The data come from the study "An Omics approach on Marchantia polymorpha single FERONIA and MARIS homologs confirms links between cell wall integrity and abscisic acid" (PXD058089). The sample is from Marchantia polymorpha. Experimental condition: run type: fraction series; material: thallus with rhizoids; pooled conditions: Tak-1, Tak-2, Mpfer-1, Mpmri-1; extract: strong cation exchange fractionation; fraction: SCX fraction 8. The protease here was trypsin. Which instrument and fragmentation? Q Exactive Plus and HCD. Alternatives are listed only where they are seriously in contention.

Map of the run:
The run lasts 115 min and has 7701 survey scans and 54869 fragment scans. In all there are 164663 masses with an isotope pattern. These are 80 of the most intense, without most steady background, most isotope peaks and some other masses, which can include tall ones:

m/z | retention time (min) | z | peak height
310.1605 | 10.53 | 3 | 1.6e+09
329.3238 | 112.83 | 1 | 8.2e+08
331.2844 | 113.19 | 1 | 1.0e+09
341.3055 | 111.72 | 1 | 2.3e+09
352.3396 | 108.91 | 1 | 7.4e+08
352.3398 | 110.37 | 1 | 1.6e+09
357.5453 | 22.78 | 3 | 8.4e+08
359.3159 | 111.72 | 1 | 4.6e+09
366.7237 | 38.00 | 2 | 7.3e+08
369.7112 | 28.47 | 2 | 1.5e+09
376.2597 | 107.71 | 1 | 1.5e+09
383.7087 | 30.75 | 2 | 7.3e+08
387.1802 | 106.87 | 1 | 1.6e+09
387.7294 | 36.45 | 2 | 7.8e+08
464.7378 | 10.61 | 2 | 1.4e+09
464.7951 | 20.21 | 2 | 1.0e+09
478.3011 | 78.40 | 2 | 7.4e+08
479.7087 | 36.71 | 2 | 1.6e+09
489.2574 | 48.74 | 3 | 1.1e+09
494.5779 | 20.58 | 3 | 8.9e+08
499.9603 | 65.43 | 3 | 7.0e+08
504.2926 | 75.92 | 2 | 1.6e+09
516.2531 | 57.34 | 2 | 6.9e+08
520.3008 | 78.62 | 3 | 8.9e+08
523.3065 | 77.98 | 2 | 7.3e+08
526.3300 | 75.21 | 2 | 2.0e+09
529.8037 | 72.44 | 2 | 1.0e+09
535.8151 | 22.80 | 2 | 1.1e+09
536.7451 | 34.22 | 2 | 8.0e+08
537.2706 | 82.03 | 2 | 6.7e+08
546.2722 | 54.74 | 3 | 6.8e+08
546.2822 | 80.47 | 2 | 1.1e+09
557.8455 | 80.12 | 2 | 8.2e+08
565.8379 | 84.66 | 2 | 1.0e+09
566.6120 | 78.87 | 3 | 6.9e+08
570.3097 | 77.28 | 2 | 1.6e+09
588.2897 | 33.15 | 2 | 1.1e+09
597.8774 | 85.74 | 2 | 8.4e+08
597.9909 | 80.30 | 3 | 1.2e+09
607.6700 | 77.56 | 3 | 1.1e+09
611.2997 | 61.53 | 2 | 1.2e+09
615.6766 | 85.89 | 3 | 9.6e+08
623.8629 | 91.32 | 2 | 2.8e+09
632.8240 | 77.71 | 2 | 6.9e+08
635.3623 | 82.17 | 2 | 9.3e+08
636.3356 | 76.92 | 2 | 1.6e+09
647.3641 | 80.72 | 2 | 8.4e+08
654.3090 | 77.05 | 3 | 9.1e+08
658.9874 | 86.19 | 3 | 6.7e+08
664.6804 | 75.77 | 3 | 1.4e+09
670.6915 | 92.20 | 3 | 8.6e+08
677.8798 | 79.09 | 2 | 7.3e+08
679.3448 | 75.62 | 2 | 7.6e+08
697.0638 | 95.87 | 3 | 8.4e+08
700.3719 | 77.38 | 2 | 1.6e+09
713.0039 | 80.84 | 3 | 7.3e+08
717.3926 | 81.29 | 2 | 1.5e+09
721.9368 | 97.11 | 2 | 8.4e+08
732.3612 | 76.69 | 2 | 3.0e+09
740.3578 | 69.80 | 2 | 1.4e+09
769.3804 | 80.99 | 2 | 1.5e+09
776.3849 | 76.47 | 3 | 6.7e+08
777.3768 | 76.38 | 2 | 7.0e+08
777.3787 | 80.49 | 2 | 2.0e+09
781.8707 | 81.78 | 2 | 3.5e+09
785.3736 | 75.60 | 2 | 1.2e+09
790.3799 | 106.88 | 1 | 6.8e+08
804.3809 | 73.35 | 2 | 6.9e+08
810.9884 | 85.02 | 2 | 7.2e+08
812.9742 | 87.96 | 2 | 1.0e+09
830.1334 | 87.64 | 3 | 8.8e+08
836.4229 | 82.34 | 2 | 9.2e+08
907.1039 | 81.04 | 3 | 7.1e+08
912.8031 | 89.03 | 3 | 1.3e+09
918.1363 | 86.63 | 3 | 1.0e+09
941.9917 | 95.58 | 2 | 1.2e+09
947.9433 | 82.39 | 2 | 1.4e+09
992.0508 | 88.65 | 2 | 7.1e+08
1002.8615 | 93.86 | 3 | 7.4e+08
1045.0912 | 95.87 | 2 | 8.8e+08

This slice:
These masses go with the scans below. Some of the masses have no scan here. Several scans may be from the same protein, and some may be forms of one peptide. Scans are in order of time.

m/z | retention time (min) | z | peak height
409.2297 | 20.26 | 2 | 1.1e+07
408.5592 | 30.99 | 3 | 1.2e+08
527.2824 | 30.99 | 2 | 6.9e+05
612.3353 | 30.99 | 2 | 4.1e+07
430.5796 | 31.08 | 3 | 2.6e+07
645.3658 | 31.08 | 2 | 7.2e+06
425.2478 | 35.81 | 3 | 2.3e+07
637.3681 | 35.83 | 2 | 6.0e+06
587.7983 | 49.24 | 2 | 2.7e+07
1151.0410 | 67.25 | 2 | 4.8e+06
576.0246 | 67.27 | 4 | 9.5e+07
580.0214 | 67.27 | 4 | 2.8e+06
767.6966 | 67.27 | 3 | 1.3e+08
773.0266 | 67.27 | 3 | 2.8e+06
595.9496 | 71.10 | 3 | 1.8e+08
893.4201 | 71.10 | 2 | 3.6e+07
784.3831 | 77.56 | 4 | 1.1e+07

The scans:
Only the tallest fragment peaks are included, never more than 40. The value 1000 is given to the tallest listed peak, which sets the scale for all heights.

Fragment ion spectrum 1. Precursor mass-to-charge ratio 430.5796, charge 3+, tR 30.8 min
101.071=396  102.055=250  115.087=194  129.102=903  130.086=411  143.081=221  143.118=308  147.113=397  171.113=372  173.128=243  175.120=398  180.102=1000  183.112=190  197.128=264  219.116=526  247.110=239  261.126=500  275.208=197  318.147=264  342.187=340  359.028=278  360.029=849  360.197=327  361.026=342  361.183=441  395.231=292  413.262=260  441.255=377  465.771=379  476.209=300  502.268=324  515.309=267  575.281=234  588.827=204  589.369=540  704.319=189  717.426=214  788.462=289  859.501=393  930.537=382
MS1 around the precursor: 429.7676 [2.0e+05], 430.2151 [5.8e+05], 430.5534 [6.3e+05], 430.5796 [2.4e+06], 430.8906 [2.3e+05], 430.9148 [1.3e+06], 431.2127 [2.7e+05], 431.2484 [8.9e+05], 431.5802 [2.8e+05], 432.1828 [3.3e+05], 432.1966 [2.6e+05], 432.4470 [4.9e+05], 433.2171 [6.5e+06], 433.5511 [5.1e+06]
Interpretation: IM[+15.9949]VAAAQSNLKK
Match probability: 0.99
From: Aldehyde dehydrogenase domain-containing protein (AXG93_3825s1230, A0A176W9A7)
What each peak is:
101.071=396 [Q immonium]  102.055=250 [unknown]  115.087=194 [unknown]  129.102=903 [y1-H2O]  130.086=411 [y1-NH3]  143.081=221 [unknown]  143.118=308 [unknown]  147.113=397 [y1]  171.113=372 [unknown]  173.128=243 [unknown]  175.120=398 [unknown]  180.102=1000 [unknown]  183.112=190 [unknown]  197.128=264 [b2-CH4SO]  219.116=526 [unknown]  247.110=239 [unknown]  261.126=500 [b2]  275.208=197 [y2]  318.147=264 [int M[+15.9949]VA]  342.187=340 [b3-H2O]  359.028=278 [unknown]  360.029=849 [unknown]  360.197=327 [b3]  361.026=342 [unknown]  361.183=441 [unknown]  395.231=292 [unknown]  413.262=260 [unknown]  441.255=377 [unknown]  465.771=379 [y9(2+)]  476.209=300 [unknown]  502.268=324 [b5]  515.309=267 [y10(2+)]  575.281=234 [unknown]  588.827=204 [y11(2+)]  589.369=540 [y5]  704.319=189 [unknown]  717.426=214 [y6]  788.462=289 [y7]  859.501=393 [y8]  930.537=382 [y9]

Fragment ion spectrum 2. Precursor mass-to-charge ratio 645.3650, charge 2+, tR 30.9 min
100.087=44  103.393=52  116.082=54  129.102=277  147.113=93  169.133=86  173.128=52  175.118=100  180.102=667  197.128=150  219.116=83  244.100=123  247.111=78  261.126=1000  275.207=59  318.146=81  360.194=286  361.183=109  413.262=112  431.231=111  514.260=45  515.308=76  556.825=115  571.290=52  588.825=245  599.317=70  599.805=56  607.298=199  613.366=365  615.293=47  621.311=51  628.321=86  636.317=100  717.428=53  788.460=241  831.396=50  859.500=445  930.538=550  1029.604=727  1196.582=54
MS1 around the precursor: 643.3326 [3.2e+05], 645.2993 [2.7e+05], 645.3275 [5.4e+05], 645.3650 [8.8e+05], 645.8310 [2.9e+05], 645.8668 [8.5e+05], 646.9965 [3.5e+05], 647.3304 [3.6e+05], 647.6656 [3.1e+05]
The same neutral mass as scan 1, in a different charge state and at about the same time. Shared peaks include scan 1's y1, y2, y6, y7, y8, y9, y10(2+) and y11(2+).
Interpretation: IM[+15.9949]VAAAQSNLKK
Match probability: 0.99
From: Aldehyde dehydrogenase domain-containing protein (AXG93_3825s1230, A0A176W9A7)
What each peak is:
100.087=44 [unknown]  103.393=52 [unknown]  116.082=54 [unknown]  129.102=277 [y1-H2O]  147.113=93 [y1]  169.133=86 [unknown]  173.128=52 [unknown]  175.118=100 [unknown]  180.102=667 [unknown]  197.128=150 [b2-CH4SO]  219.116=83 [int M[+15.9949]V-CO]  244.100=123 [unknown]  247.111=78 [int M[+15.9949]V]  261.126=1000 [b2]  275.207=59 [y2]  318.146=81 [int M[+15.9949]VA]  360.194=286 [b3]  361.183=109 [unknown]  413.262=112 [unknown]  431.231=111 [b4]  514.260=45 [unknown]  515.308=76 [y10(2+)]  556.825=115 [y11-CH4SO(2+)]  571.290=52 [unknown]  588.825=245 [y11(2+)]  599.317=70 [unknown]  599.805=56 [unknown]  607.298=199 [unknown]  613.366=365 [precursor-CH4SO(2+)]  615.293=47 [unknown]  621.311=51 [unknown]  628.321=86 [unknown]  636.317=100 [unknown]  717.428=53 [y6]  788.460=241 [y7]  831.396=50 [unknown]  859.500=445 [y8]  930.538=550 [y9]  1029.604=727 [y10]  1196.582=54 [unknown]

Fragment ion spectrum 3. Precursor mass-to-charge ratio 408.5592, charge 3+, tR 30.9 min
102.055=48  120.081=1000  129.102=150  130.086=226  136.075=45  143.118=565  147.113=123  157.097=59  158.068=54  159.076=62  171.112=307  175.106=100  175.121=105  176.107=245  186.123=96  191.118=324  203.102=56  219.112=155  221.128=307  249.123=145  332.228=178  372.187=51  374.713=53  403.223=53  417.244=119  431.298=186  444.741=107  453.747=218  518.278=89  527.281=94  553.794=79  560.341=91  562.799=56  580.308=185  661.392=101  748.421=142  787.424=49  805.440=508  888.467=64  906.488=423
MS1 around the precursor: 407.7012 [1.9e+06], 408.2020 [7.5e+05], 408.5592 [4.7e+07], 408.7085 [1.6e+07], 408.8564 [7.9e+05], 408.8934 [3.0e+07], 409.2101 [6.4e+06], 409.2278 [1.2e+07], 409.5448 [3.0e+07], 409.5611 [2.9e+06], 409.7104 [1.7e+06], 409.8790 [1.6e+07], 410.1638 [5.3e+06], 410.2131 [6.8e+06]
Interpretation: VAFTGSTEVGKK
Match probability: 0.99
From: Aldehyde dehydrogenase domain-containing protein (AXG93_3825s1230, A0A176W9A7)
What each peak is:
102.055=48 [E immonium]  120.081=1000 [F immonium]  129.102=150 [y1-H2O]  130.086=226 [y1-NH3]  136.075=45 [unknown]  143.118=565 [a2]  147.113=123 [y1]  157.097=59 [int VG]  158.068=54 [unknown]  159.076=62 [int TG]  171.112=307 [b2]  175.106=100 [unknown]  175.121=105 [unknown]  176.107=245 [unknown]  186.123=96 [int GK]  191.118=324 [int AF-CO]  203.102=56 [unknown]  219.112=155 [int AF]  221.128=307 [int FT-CO]  249.123=145 [int FT]  332.228=178 [y3]  372.187=51 [unknown]  374.713=53 [y7(2+)]  403.223=53 [y8(2+)]  417.244=119 [unknown]  431.298=186 [y4]  444.741=107 [y9-H2O(2+)]  453.747=218 [y9(2+)]  518.278=89 [y10-H2O(2+)]  527.281=94 [y10(2+)]  553.794=79 [y11-H2O(2+)]  560.341=91 [y5]  562.799=56 [y11(2+)]  580.308=185 [unknown]  661.392=101 [y6]  748.421=142 [y7]  787.424=49 [y8-H2O]  805.440=508 [y8]  888.467=64 [unknown]  906.488=423 [y9]

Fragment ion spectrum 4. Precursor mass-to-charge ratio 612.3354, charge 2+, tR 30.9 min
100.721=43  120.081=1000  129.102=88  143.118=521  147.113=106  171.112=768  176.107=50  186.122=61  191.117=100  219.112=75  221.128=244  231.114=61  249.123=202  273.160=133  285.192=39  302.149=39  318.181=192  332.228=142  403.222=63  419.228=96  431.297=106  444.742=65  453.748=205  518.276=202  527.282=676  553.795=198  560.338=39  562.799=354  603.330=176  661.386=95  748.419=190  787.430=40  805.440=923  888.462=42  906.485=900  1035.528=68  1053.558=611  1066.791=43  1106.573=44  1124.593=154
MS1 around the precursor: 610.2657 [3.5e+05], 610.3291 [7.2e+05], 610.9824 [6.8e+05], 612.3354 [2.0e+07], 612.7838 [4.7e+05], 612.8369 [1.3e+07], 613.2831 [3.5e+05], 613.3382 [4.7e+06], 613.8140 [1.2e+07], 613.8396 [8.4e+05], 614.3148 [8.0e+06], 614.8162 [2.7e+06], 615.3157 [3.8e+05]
Same neutral mass as scan 3, at another charge and at about the same time. Shared peaks include scan 3's y6, y7, y8, y8(2+), y9, y9(2+), y10(2+) and y11(2+).
Interpretation: VAFTGSTEVGKK
Match probability: 0.99
From: Aldehyde dehydrogenase domain-containing protein (AXG93_3825s1230, A0A176W9A7)
What each peak is:
100.721=43 [unknown]  120.081=1000 [F immonium]  129.102=88 [y1-H2O]  143.118=521 [a2]  147.113=106 [y1]  171.112=768 [b2]  176.107=50 [unknown]  186.122=61 [int GK]  191.117=100 [int AF-CO]  219.112=75 [int AF]  221.128=244 [int FT-CO]  231.114=61 [int FT-H2O]  249.123=202 [int FT]  273.160=133 [unknown]  285.192=39 [int VGK]  302.149=39 [unknown]  318.181=192 [b3]  332.228=142 [y3]  403.222=63 [y8(2+)]  419.228=96 [b4]  431.297=106 [y4]  444.742=65 [y9-H2O(2+)]  453.748=205 [y9(2+)]  518.276=202 [y10-H2O(2+)]  527.282=676 [y10(2+)]  553.795=198 [y11-H2O(2+)]  560.338=39 [y5]  562.799=354 [y11(2+)]  603.330=176 [precursor-H2O(2+)]  661.386=95 [y6]  748.419=190 [y7]  787.430=40 [y8-H2O]  805.440=923 [y8]  888.462=42 [unknown]  906.485=900 [y9]  1035.528=68 [unknown]  1053.558=611 [y10]  1066.791=43 [unknown]  1106.573=44 [y11-H2O]  1124.593=154 [y11]

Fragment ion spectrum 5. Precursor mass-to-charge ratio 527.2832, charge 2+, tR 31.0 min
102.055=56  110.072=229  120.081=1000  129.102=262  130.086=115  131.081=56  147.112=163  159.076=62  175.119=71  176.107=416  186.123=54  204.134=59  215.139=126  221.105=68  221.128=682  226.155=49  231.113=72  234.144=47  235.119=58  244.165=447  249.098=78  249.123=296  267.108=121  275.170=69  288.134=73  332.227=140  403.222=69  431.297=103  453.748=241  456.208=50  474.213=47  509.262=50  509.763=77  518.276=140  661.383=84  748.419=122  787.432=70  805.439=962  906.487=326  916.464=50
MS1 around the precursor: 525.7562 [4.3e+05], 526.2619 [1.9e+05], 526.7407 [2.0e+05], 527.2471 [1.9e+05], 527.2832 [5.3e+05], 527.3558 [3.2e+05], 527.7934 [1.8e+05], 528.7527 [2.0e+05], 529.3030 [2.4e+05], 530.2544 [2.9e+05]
Compared with scan 3, this peptide measures about 170.10 Da lighter. The two peak together, so the shorter may have broken off the longer in the ion source. Recurring here: that scan's y3, y4, y6, y7, y8, y8(2+), y9 and y9(2+).
Interpretation: FTGSTEVGKK
Match probability: 0.98
From: Aldehyde dehydrogenase domain-containing protein (AXG93_3825s1230, A0A176W9A7)
What each peak is:
102.055=56 [E immonium]  110.072=229 [unknown]  120.081=1000 [F immonium]  129.102=262 [y1-H2O]  130.086=115 [y1-NH3]  131.081=56 [int TG-CO]  147.112=163 [y1]  159.076=62 [int TG]  175.119=71 [unknown]  176.107=416 [unknown]  186.123=54 [int GK]  204.134=59 [unknown]  215.139=126 [unknown]  221.105=68 [unknown]  221.128=682 [a2]  226.155=49 [unknown]  231.113=72 [b2-H2O]  234.144=47 [unknown]  235.119=58 [unknown]  244.165=447 [unknown]  249.098=78 [unknown]  249.123=296 [b2]  267.108=121 [unknown]  275.170=69 [unknown]  288.134=73 [b3-H2O]  332.227=140 [y3]  403.222=69 [y8(2+)]  431.297=103 [y4]  453.748=241 [y9(2+)]  456.208=50 [unknown]  474.213=47 [unknown]  509.262=50 [unknown]  509.763=77 [unknown]  518.276=140 [precursor-H2O(2+)]  661.383=84 [y6]  748.419=122 [y7]  787.432=70 [y8-H2O]  805.439=962 [y8]  906.487=326 [y9]  916.464=50 [unknown]

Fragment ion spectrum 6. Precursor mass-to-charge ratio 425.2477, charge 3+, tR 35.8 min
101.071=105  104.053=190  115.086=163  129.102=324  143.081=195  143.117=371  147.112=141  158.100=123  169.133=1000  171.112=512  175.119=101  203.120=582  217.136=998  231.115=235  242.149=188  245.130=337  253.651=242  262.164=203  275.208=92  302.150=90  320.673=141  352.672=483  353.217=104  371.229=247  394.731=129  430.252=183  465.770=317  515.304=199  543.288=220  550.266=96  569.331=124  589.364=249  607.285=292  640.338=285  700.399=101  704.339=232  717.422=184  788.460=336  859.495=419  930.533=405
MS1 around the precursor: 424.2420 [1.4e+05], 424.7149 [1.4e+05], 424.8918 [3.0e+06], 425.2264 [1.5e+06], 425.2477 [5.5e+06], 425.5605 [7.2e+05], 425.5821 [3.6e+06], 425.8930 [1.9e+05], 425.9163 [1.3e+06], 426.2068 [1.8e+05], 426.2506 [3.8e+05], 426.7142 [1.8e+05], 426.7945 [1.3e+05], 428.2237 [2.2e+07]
Against scan 2, this peptide measures about 15.99 Da lighter. Recurring here: scan 2's y1, y2, y6, y7, y8, y9 and y10(2+). Moved by the same mass: scan 2's b2 to 245.130.
Interpretation: IMVAAAQSNLKK
Match probability: 0.99
From: Aldehyde dehydrogenase domain-containing protein (AXG93_3825s1230, A0A176W9A7)
What each peak is:
101.071=105 [Q immonium]  104.053=190 [M immonium]  115.086=163 [unknown]  129.102=324 [y1-H2O]  143.081=195 [unknown]  143.117=371 [unknown]  147.112=141 [y1]  158.100=123 [unknown]  169.133=1000 [unknown]  171.112=512 [unknown]  175.119=101 [unknown]  203.120=582 [unknown]  217.136=998 [a2]  231.115=235 [unknown]  242.149=188 [int VAA]  245.130=337 [b2]  253.651=242 [unknown]  262.164=203 [unknown]  275.208=92 [y2]  302.150=90 [int MVA]  320.673=141 [unknown]  352.672=483 [unknown]  353.217=104 [unknown]  371.229=247 [unknown]  394.731=129 [y7(2+)]  430.252=183 [y8(2+)]  465.770=317 [y9(2+)]  515.304=199 [y10(2+)]  543.288=220 [unknown]  550.266=96 [unknown]  569.331=124 [unknown]  589.364=249 [y5]  607.285=292 [unknown]  640.338=285 [unknown]  700.399=101 [y6-NH3]  704.339=232 [unknown]  717.422=184 [y6]  788.460=336 [y7]  859.495=419 [y8]  930.533=405 [y9]

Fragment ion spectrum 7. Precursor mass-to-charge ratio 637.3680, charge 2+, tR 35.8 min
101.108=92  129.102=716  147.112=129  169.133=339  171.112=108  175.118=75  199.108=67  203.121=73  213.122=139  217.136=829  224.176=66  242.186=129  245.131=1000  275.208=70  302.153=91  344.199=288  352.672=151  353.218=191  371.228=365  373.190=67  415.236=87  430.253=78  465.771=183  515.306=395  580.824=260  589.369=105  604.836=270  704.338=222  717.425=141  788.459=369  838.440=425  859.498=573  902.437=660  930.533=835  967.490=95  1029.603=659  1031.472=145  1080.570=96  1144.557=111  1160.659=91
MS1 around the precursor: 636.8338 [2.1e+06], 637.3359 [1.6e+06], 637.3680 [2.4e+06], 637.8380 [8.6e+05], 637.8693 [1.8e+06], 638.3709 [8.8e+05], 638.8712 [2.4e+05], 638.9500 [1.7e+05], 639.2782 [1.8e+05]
The same neutral mass as scan 6, at another charge and at about the same time. Recurring here: scan 6's y5, y6, y7, y8, y8(2+), y9, y9(2+) and y10(2+).
Interpretation: IMVAAAQSNLKK
Match probability: 0.99
From: Aldehyde dehydrogenase domain-containing protein (AXG93_3825s1230, A0A176W9A7)
What each peak is:
101.108=92 [K immonium]  129.102=716 [y1-H2O]  147.112=129 [y1]  169.133=339 [unknown]  171.112=108 [int VA]  175.118=75 [unknown]  199.108=67 [unknown]  203.121=73 [unknown]  213.122=139 [unknown]  217.136=829 [a2]  224.176=66 [unknown]  242.186=129 [int LK]  245.131=1000 [b2]  275.208=70 [y2]  302.153=91 [int MVA]  344.199=288 [b3]  352.672=151 [unknown]  353.218=191 [unknown]  371.228=365 [unknown]  373.190=67 [int MVAA]  415.236=87 [b4]  430.253=78 [y8(2+)]  465.771=183 [y9(2+)]  515.306=395 [y10(2+)]  580.824=260 [y11(2+)]  589.369=105 [y5]  604.836=270 [unknown]  704.338=222 [unknown]  717.425=141 [y6]  788.459=369 [y7]  838.440=425 [unknown]  859.498=573 [y8]  902.437=660 [unknown]  930.533=835 [y9]  967.490=95 [unknown]  1029.603=659 [y10]  1031.472=145 [unknown]  1080.570=96 [unknown]  1144.557=111 [unknown]  1160.659=91 [unknown]

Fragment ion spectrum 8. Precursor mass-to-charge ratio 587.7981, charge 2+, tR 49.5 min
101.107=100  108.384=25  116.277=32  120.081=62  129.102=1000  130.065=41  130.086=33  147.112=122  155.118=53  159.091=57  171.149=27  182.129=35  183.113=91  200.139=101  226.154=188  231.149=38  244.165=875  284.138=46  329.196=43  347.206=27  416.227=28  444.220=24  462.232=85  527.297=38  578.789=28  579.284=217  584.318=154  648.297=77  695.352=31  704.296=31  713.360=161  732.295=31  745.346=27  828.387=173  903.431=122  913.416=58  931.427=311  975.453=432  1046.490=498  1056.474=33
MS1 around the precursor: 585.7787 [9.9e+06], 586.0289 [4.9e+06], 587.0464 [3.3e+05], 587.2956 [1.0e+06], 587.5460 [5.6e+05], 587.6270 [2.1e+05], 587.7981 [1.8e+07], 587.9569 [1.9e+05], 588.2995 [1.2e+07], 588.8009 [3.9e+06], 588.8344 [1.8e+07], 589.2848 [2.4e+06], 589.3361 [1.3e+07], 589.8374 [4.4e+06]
Interpretation: KAFDEGPWPK
Match probability: 0.99
From: Aldehyde dehydrogenase domain-containing protein (AXG93_3825s1230, A0A176W9A7)
What each peak is:
101.107=100 [a1]  108.384=25 [unknown]  116.277=32 [unknown]  120.081=62 [F immonium]  129.102=1000 [y1-H2O]  130.065=41 [unknown]  130.086=33 [y1-NH3]  147.112=122 [y1]  155.118=53 [unknown]  159.091=57 [W immonium]  171.149=27 [unknown]  182.129=35 [b2-H2O]  183.113=91 [b2-NH3]  200.139=101 [b2]  226.154=188 [y2-H2O]  231.149=38 [unknown]  244.165=875 [y2]  284.138=46 [int PW]  329.196=43 [b3-H2O]  347.206=27 [b3]  416.227=28 [unknown]  444.220=24 [b4-H2O]  462.232=85 [b4]  527.297=38 [y4]  578.789=28 [precursor-H2O(2+)]  579.284=217 [precursor-NH3(2+)]  584.318=154 [y5]  648.297=77 [b6]  695.352=31 [y6-H2O]  704.296=31 [unknown]  713.360=161 [y6]  732.295=31 [unknown]  745.346=27 [b7]  828.387=173 [y7]  903.431=122 [a8]  913.416=58 [b8-H2O]  931.427=311 [b8]  975.453=432 [y8]  1046.490=498 [y9]  1056.474=33 [unknown]

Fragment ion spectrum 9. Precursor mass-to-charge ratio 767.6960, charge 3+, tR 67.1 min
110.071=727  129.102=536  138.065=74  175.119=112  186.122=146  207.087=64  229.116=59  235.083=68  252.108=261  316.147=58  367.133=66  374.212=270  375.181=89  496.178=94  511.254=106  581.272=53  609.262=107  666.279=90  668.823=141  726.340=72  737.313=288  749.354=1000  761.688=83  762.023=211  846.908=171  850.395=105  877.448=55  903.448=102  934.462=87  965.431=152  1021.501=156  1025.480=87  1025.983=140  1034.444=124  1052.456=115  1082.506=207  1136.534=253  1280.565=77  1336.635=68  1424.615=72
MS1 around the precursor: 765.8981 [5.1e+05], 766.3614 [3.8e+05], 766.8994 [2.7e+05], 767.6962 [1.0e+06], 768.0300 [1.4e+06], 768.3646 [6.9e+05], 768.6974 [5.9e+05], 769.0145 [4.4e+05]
Interpretation: HNDELGALDSIDSGKPYDQAR
Match probability: 0.99
From: Aldehyde dehydrogenase domain-containing protein (AXG93_3825s1230, A0A176W9A7)
What each peak is:
110.071=727 [H immonium]  129.102=536 [unknown]  138.065=74 [unknown]  175.119=112 [y1]  186.122=146 [int GK]  207.087=64 [unknown]  229.116=59 [int LD]  235.083=68 [b2-NH3]  252.108=261 [b2]  316.147=58 [int LDS]  367.133=66 [b3]  374.212=270 [y3]  375.181=89 [y6(2+)]  496.178=94 [b4]  511.254=106 [y9(2+)]  581.272=53 [unknown]  609.262=107 [b5]  666.279=90 [b6]  668.823=141 [y12(2+)]  726.340=72 [y13(2+)]  737.313=288 [b7]  749.354=1000 [y6]  761.688=83 [precursor-H2O(3+)]  762.023=211 [precursor-NH3(3+)]  846.908=171 [y16(2+)]  850.395=105 [b8]  877.448=55 [y7]  903.448=102 [y17(2+)]  934.462=87 [y8]  965.431=152 [b9]  1021.501=156 [y9]  1025.480=87 [y19(2+)]  1025.983=140 [y19(2+) iso1]  1034.444=124 [b10-H2O]  1052.456=115 [b10]  1082.506=207 [y20(2+)]  1136.534=253 [y10]  1280.565=77 [b12]  1336.635=68 [y12]  1424.615=72 [b14]

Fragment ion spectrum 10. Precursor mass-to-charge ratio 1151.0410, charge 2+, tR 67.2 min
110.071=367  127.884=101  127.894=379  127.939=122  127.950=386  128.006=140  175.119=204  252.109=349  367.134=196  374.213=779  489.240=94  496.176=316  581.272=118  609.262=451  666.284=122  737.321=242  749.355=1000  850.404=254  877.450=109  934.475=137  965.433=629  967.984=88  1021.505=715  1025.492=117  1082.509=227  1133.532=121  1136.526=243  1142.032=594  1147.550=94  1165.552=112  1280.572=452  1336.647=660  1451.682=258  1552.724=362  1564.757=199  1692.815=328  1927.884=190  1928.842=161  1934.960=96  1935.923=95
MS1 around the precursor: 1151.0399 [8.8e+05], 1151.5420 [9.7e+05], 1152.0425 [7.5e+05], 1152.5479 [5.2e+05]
The same neutral mass as scan 9, at another charge and at about the same time. Recurring here: that scan's y6, y7, y8, y9, y10, y12, y19(2+) and y20(2+).
Interpretation: HNDELGALDSIDSGKPYDQAR
Match probability: 0.99
From: Aldehyde dehydrogenase domain-containing protein (AXG93_3825s1230, A0A176W9A7)
What each peak is:
110.071=367 [H immonium]  127.884=101 [unknown]  127.894=379 [unknown]  127.939=122 [unknown]  127.950=386 [unknown]  128.006=140 [unknown]  175.119=204 [y1]  252.109=349 [b2]  367.134=196 [b3]  374.213=779 [y3]  489.240=94 [y4]  496.176=316 [b4]  581.272=118 [unknown]  609.262=451 [b5]  666.284=122 [b6]  737.321=242 [b7]  749.355=1000 [y6]  850.404=254 [b8]  877.450=109 [y7]  934.475=137 [y8]  965.433=629 [b9]  967.984=88 [y18(2+)]  1021.505=715 [y9]  1025.492=117 [y19(2+)]  1082.509=227 [y20(2+)]  1133.532=121 [unknown]  1136.526=243 [y10]  1142.032=594 [precursor-H2O(2+)]  1147.550=94 [b11-H2O]  1165.552=112 [b11]  1280.572=452 [b12]  1336.647=660 [y12]  1451.682=258 [y13]  1552.724=362 [b15]  1564.757=199 [y14]  1692.815=328 [y16]  1927.884=190 [b18]  1928.842=161 [unknown]  1934.960=96 [y18]  1935.923=95 [unknown]

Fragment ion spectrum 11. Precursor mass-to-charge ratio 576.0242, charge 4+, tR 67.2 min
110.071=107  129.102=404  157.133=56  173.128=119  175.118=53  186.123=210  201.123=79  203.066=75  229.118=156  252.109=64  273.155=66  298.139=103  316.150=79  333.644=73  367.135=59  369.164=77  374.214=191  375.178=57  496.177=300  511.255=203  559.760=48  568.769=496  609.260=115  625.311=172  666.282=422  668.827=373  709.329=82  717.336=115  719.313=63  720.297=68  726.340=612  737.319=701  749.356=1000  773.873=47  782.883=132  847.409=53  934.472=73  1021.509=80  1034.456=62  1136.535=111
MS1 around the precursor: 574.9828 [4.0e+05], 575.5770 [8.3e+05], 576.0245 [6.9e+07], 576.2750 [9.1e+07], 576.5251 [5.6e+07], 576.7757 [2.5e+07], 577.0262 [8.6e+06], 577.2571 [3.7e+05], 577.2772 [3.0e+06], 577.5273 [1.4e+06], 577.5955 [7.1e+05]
Same neutral mass as scan 10, in a different charge state and at about the same time. Shared peaks include that scan's b6, b7, y1, y3, y6, y8, y9 and y10.
Interpretation: HNDELGALDSIDSGKPYDQAR
Match probability: 0.99
From: Aldehyde dehydrogenase domain-containing protein (AXG93_3825s1230, A0A176W9A7)
What each peak is:
110.071=107 [H immonium]  129.102=404 [unknown]  157.133=56 [unknown]  173.128=119 [int SI-CO]  175.118=53 [y1]  186.123=210 [int GK]  201.123=79 [int SI]  203.066=75 [int DS]  229.118=156 [int LD]  252.109=64 [b2]  273.155=66 [int SGK]  298.139=103 [int LDS-H2O]  316.150=79 [int LDS]  333.644=73 [b6(2+)]  367.135=59 [b3]  369.164=77 [b7(2+)]  374.214=191 [y3]  375.178=57 [y6(2+)]  496.177=300 [b4]  511.255=203 [y9(2+)]  559.760=48 [y10-H2O(2+)]  568.769=496 [y10(2+)]  609.260=115 [b5]  625.311=172 [y11(2+)]  666.282=422 [b6]  668.827=373 [y12(2+)]  709.329=82 [a7]  717.336=115 [y13-H2O(2+)]  719.313=63 [b7-H2O]  720.297=68 [b7-NH3]  726.340=612 [y13(2+)]  737.319=701 [b7]  749.356=1000 [y6]  773.873=47 [y14-H2O(2+)]  782.883=132 [y14(2+)]  847.409=53 [unknown]  934.472=73 [y8]  1021.509=80 [y9]  1034.456=62 [b10-H2O]  1136.535=111 [y10]

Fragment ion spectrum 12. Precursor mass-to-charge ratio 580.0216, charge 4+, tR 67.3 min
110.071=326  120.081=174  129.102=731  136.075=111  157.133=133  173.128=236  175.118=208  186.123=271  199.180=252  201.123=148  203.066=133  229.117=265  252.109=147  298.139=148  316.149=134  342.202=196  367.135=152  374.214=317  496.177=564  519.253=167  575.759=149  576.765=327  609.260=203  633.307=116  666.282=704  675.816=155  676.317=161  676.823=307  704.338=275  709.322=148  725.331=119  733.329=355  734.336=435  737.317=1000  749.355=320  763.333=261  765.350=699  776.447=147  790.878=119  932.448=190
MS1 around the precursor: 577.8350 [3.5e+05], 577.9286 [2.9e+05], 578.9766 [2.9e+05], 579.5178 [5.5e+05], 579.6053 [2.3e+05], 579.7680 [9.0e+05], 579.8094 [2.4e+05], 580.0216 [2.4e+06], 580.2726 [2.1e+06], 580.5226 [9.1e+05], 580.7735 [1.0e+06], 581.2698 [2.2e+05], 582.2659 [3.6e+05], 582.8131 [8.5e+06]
Against scan 11, the neutral mass is about 15.99 Da heavier. Shared peaks include that scan's b2, b3, b4, b5, b6, b7, y1 and y3. Shifted by that mass, divided by the ion's charge: that scan's y6 to 765.350, y9(2+) to 519.253, y10(2+) to 576.765, y11(2+) to 633.307, y12(2+) to 676.823.
Interpretation: HNDELGALDSIDSGKP[+15.9949]YDQAR
Match probability: 0.70
From: Aldehyde dehydrogenase domain-containing protein (AXG93_3825s1230, A0A176W9A7), if the peptide is right
What each peak is:
110.071=326 [H immonium]  120.081=174 [unknown]  129.102=731 [unknown]  136.075=111 [Y immonium]  157.133=133 [unknown]  173.128=236 [int SI-CO]  175.118=208 [y1]  186.123=271 [int GK]  199.180=252 [unknown]  201.123=148 [int SI]  203.066=133 [int DS]  229.117=265 [int LD]  252.109=147 [b2]  298.139=148 [int LDS-H2O]  316.149=134 [int LDS]  342.202=196 [unknown]  367.135=152 [b3]  374.214=317 [y3]  496.177=564 [b4]  519.253=167 [y9(2+)]  575.759=149 [precursor-NH3(4+)]  576.765=327 [y10(2+)]  609.260=203 [b5]  633.307=116 [y11(2+)]  666.282=704 [b6]  675.816=155 [unknown]  676.317=161 [unknown]  676.823=307 [y12(2+)]  704.338=275 [unknown]  709.322=148 [a7]  725.331=119 [y13-H2O(2+)]  733.329=355 [unknown]  734.336=435 [y13(2+)]  737.317=1000 [b7]  749.355=320 [unknown]  763.333=261 [unknown]  765.350=699 [y6]  776.447=147 [unknown]  790.878=119 [y14(2+)]  932.448=190 [y8-H2O]

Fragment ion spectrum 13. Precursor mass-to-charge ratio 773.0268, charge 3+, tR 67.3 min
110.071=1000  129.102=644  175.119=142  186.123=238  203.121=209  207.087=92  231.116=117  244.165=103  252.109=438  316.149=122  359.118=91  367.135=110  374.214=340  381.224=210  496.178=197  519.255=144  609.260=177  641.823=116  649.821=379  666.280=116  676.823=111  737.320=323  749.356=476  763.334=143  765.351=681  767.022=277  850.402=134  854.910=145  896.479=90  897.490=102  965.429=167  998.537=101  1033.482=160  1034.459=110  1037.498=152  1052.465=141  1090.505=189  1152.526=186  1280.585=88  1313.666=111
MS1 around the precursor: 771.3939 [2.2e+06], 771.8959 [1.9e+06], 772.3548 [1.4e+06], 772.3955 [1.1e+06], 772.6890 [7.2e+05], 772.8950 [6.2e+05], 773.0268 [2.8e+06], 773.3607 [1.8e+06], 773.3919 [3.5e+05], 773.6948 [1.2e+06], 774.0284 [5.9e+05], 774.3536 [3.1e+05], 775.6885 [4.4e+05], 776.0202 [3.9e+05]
Relative to scan 11, this peptide measures about 15.99 Da heavier. The peaks in common include scan 11's b2, b3, b4, b5, b6, b7, y1 and y3. Shifted by that mass, divided by the ion's charge: scan 11's y6 to 765.351, y9 to 1037.498, y9(2+) to 519.255, y10 to 1152.526, y12(2+) to 676.823.
Interpretation: HNDELGALDSIDSGKP[+15.9949]YDQAR
Match probability: 0.70
From: Aldehyde dehydrogenase domain-containing protein (AXG93_3825s1230, A0A176W9A7), if the peptide is right
What each peak is:
110.071=1000 [H immonium]  129.102=644 [unknown]  175.119=142 [y1]  186.123=238 [int GK]  203.121=209 [unknown]  207.087=92 [unknown]  231.116=117 [unknown]  244.165=103 [unknown]  252.109=438 [b2]  316.149=122 [int LDS]  359.118=91 [int NDE]  367.135=110 [b3]  374.214=340 [y3]  381.224=210 [unknown]  496.178=197 [b4]  519.255=144 [y9(2+)]  609.260=177 [b5]  641.823=116 [unknown]  649.821=379 [unknown]  666.280=116 [b6]  676.823=111 [y12(2+)]  737.320=323 [b7]  749.356=476 [unknown]  763.334=143 [unknown]  765.351=681 [y6]  767.022=277 [precursor-H2O(3+)]  850.402=134 [b8]  854.910=145 [y16(2+)]  896.479=90 [unknown]  897.490=102 [unknown]  965.429=167 [b9]  998.537=101 [unknown]  1033.482=160 [y19(2+)]  1034.459=110 [b10-H2O]  1037.498=152 [y9]  1052.465=141 [b10]  1090.505=189 [y20(2+)]  1152.526=186 [y10]  1280.585=88 [unknown]  1313.666=111 [unknown]

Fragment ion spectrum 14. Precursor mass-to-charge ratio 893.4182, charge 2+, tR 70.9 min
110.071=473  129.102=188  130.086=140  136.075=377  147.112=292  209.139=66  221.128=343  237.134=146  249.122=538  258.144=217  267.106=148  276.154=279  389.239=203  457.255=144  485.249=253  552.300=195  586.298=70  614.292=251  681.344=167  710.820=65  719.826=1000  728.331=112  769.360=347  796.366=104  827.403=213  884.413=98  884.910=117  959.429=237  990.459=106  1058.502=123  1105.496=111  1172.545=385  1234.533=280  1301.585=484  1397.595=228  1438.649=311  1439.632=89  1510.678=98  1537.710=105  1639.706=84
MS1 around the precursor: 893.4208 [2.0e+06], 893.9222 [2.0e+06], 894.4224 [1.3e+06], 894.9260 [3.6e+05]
Interpretation: TFVHENVYDEYLEK
Match probability: 0.99
From: Aldehyde dehydrogenase domain-containing protein (AXG93_3825s1230, A0A176W9A7)
What each peak is:
110.071=473 [H immonium]  129.102=188 [y1-H2O]  130.086=140 [y1-NH3]  136.075=377 [Y immonium]  147.112=292 [y1]  209.139=66 [int VH-CO]  221.128=343 [a2]  237.134=146 [int VH]  249.122=538 [b2]  258.144=217 [y2-H2O]  267.106=148 [int HE]  276.154=279 [y2]  389.239=203 [y3]  457.255=144 [a4]  485.249=253 [b4]  552.300=195 [y4]  586.298=70 [a5]  614.292=251 [b5]  681.344=167 [y5]  710.820=65 [y11-H2O(2+)]  719.826=1000 [y11(2+)]  728.331=112 [b6]  769.360=347 [y12(2+)]  796.366=104 [y6]  827.403=213 [b7]  884.413=98 [precursor-H2O(2+)]  884.910=117 [precursor-NH3(2+)]  959.429=237 [y7]  990.459=106 [b8]  1058.502=123 [y8]  1105.496=111 [b9]  1172.545=385 [y9]  1234.533=280 [b10]  1301.585=484 [y10]  1397.595=228 [b11]  1438.649=311 [y11]  1439.632=89 [unknown]  1510.678=98 [b12]  1537.710=105 [y12]  1639.706=84 [b13]

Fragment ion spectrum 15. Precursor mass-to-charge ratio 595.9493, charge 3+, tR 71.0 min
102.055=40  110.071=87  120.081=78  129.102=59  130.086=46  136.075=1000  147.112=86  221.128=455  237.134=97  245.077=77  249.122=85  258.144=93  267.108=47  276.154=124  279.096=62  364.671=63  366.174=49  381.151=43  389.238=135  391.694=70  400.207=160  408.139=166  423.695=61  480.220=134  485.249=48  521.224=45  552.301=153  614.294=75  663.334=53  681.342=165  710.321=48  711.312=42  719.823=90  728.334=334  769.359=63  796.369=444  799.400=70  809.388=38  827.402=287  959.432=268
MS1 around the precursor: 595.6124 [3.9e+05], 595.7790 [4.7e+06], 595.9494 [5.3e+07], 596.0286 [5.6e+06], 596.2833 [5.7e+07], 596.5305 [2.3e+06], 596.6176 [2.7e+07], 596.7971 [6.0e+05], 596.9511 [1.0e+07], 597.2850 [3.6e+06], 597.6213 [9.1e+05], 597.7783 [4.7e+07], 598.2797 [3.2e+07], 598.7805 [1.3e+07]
The same neutral mass as scan 14, in a different charge state and at about the same time. The peaks in common include that scan's y2, y3, y4, y5, y6, y7, y11(2+) and y12(2+).
Interpretation: TFVHENVYDEYLEK
Match probability: 0.99
From: Aldehyde dehydrogenase domain-containing protein (AXG93_3825s1230, A0A176W9A7)
What each peak is:
102.055=40 [E immonium]  110.071=87 [H immonium]  120.081=78 [F immonium]  129.102=59 [y1-H2O]  130.086=46 [y1-NH3]  136.075=1000 [Y immonium]  147.112=86 [y1]  221.128=455 [a2]  237.134=97 [int VH]  245.077=77 [int DE]  249.122=85 [b2]  258.144=93 [y2-H2O]  267.108=47 [int HE]  276.154=124 [y2]  279.096=62 [int YD]  364.671=63 [b6(2+)]  366.174=49 [int VHE]  381.151=43 [int HEN]  389.238=135 [y3]  391.694=70 [unknown]  400.207=160 [unknown]  408.139=166 [int YDE]  423.695=61 [unknown]  480.220=134 [y7(2+)]  485.249=48 [b4]  521.224=45 [int DEYL]  552.301=153 [y4]  614.294=75 [b5]  663.334=53 [y5-H2O]  681.342=165 [y5]  710.321=48 [b6-H2O]  711.312=42 [b6-NH3]  719.823=90 [y11(2+)]  728.334=334 [b6]  769.359=63 [y12(2+)]  796.369=444 [y6]  799.400=70 [unknown]  809.388=38 [b7-H2O]  827.402=287 [b7]  959.432=268 [y7]

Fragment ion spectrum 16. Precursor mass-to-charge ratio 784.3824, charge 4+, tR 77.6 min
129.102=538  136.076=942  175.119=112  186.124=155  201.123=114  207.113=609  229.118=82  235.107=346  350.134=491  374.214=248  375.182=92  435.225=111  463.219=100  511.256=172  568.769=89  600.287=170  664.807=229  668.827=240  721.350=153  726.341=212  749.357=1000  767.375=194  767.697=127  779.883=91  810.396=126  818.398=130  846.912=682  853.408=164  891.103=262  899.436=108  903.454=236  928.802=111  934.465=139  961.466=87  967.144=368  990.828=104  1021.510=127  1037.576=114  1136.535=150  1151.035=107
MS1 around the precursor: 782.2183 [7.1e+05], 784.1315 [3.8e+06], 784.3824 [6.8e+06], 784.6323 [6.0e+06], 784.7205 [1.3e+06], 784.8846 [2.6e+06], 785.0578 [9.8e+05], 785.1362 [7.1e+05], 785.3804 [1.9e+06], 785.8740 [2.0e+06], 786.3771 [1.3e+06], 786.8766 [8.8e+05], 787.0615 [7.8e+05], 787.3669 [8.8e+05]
Interpretation: YADLLEKHNDELGALDSIDSGKPYDQAR with an M+1 precursor
Match probability: 0.99
From: Aldehyde dehydrogenase domain-containing protein (AXG93_3825s1230, A0A176W9A7)
What each peak is:
129.102=538 [unknown]  136.076=942 [Y immonium]  175.119=112 [y1]  186.124=155 [int GK]  201.123=114 [int SI]  207.113=609 [a2]  229.118=82 [int DL]  235.107=346 [b2]  350.134=491 [b3]  374.214=248 [y3]  375.182=92 [y6(2+)]  435.225=111 [a4]  463.219=100 [b4]  511.256=172 [y9(2+)]  568.769=89 [y10(2+)]  600.287=170 [b10(2+)]  664.807=229 [b11(2+)]  668.827=240 [y12(2+)]  721.350=153 [b12(2+)]  726.341=212 [y13(2+)]  749.357=1000 [y6]  767.375=194 [unknown]  767.697=127 [y21(3+)]  779.883=91 [unknown]  810.396=126 [y22(3+)]  818.398=130 [y15(2+)]  846.912=682 [y16(2+)]  853.408=164 [y23(3+)]  891.103=262 [y24(3+)]  899.436=108 [b16(2+)]  903.454=236 [y17(2+)]  928.802=111 [y25(3+)]  934.465=139 [y8]  961.466=87 [unknown]  967.144=368 [y26(3+)]  990.828=104 [unknown]  1021.510=127 [y9]  1037.576=114 [unknown]  1136.535=150 [y10]  1151.035=107 [y21(2+)]

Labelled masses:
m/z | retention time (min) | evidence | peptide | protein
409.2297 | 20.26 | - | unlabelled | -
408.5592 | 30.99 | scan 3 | VAFTGSTEVGKK | Aldehyde dehydrogenase domain-containing protein (A0A176W9A7)
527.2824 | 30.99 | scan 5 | FTGSTEVGKK | Aldehyde dehydrogenase domain-containing protein (A0A176W9A7)
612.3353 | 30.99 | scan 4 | VAFTGSTEVGKK | Aldehyde dehydrogenase domain-containing protein (A0A176W9A7)
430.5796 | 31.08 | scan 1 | IM[+15.9949]VAAAQSNLKK | Aldehyde dehydrogenase domain-containing protein (A0A176W9A7)
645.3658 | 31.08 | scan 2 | IM[+15.9949]VAAAQSNLKK | Aldehyde dehydrogenase domain-containing protein (A0A176W9A7)
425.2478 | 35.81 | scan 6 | IMVAAAQSNLKK | Aldehyde dehydrogenase domain-containing protein (A0A176W9A7)
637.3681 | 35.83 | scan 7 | IMVAAAQSNLKK | Aldehyde dehydrogenase domain-containing protein (A0A176W9A7)
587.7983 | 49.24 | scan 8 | KAFDEGPWPK | Aldehyde dehydrogenase domain-containing protein (A0A176W9A7)
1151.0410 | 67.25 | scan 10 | HNDELGALDSIDSGKPYDQAR | Aldehyde dehydrogenase domain-containing protein (A0A176W9A7)
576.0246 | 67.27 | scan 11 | HNDELGALDSIDSGKPYDQAR | Aldehyde dehydrogenase domain-containing protein (A0A176W9A7)
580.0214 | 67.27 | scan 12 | HNDELGALDSIDSGKP[+15.9949]YDQAR (uncertain) | Aldehyde dehydrogenase domain-containing protein (A0A176W9A7), if the peptide is right
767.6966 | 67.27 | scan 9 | HNDELGALDSIDSGKPYDQAR | Aldehyde dehydrogenase domain-containing protein (A0A176W9A7)
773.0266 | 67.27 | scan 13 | HNDELGALDSIDSGKP[+15.9949]YDQAR (uncertain) | Aldehyde dehydrogenase domain-containing protein (A0A176W9A7), if the peptide is right
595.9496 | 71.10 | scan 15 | TFVHENVYDEYLEK | Aldehyde dehydrogenase domain-containing protein (A0A176W9A7)
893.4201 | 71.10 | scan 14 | TFVHENVYDEYLEK | Aldehyde dehydrogenase domain-containing protein (A0A176W9A7)
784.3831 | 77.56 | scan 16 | YADLLEKHNDELGALDSIDSGKPYDQAR with an M+1 precursor | Aldehyde dehydrogenase domain-containing protein (A0A176W9A7)

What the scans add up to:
- Scans 1, 2, 3, 4, 5, 6, 7, 8, 9, 10, 11, 14, 15 and 16: 7 peptides of Aldehyde dehydrogenase domain-containing protein (AXG93_3825s1230, A0A176W9A7). These scans cover residues 122-131, 144-171, 294-317 and 361-374 of its 554 residues. Scans 12 and 13 may belong here too.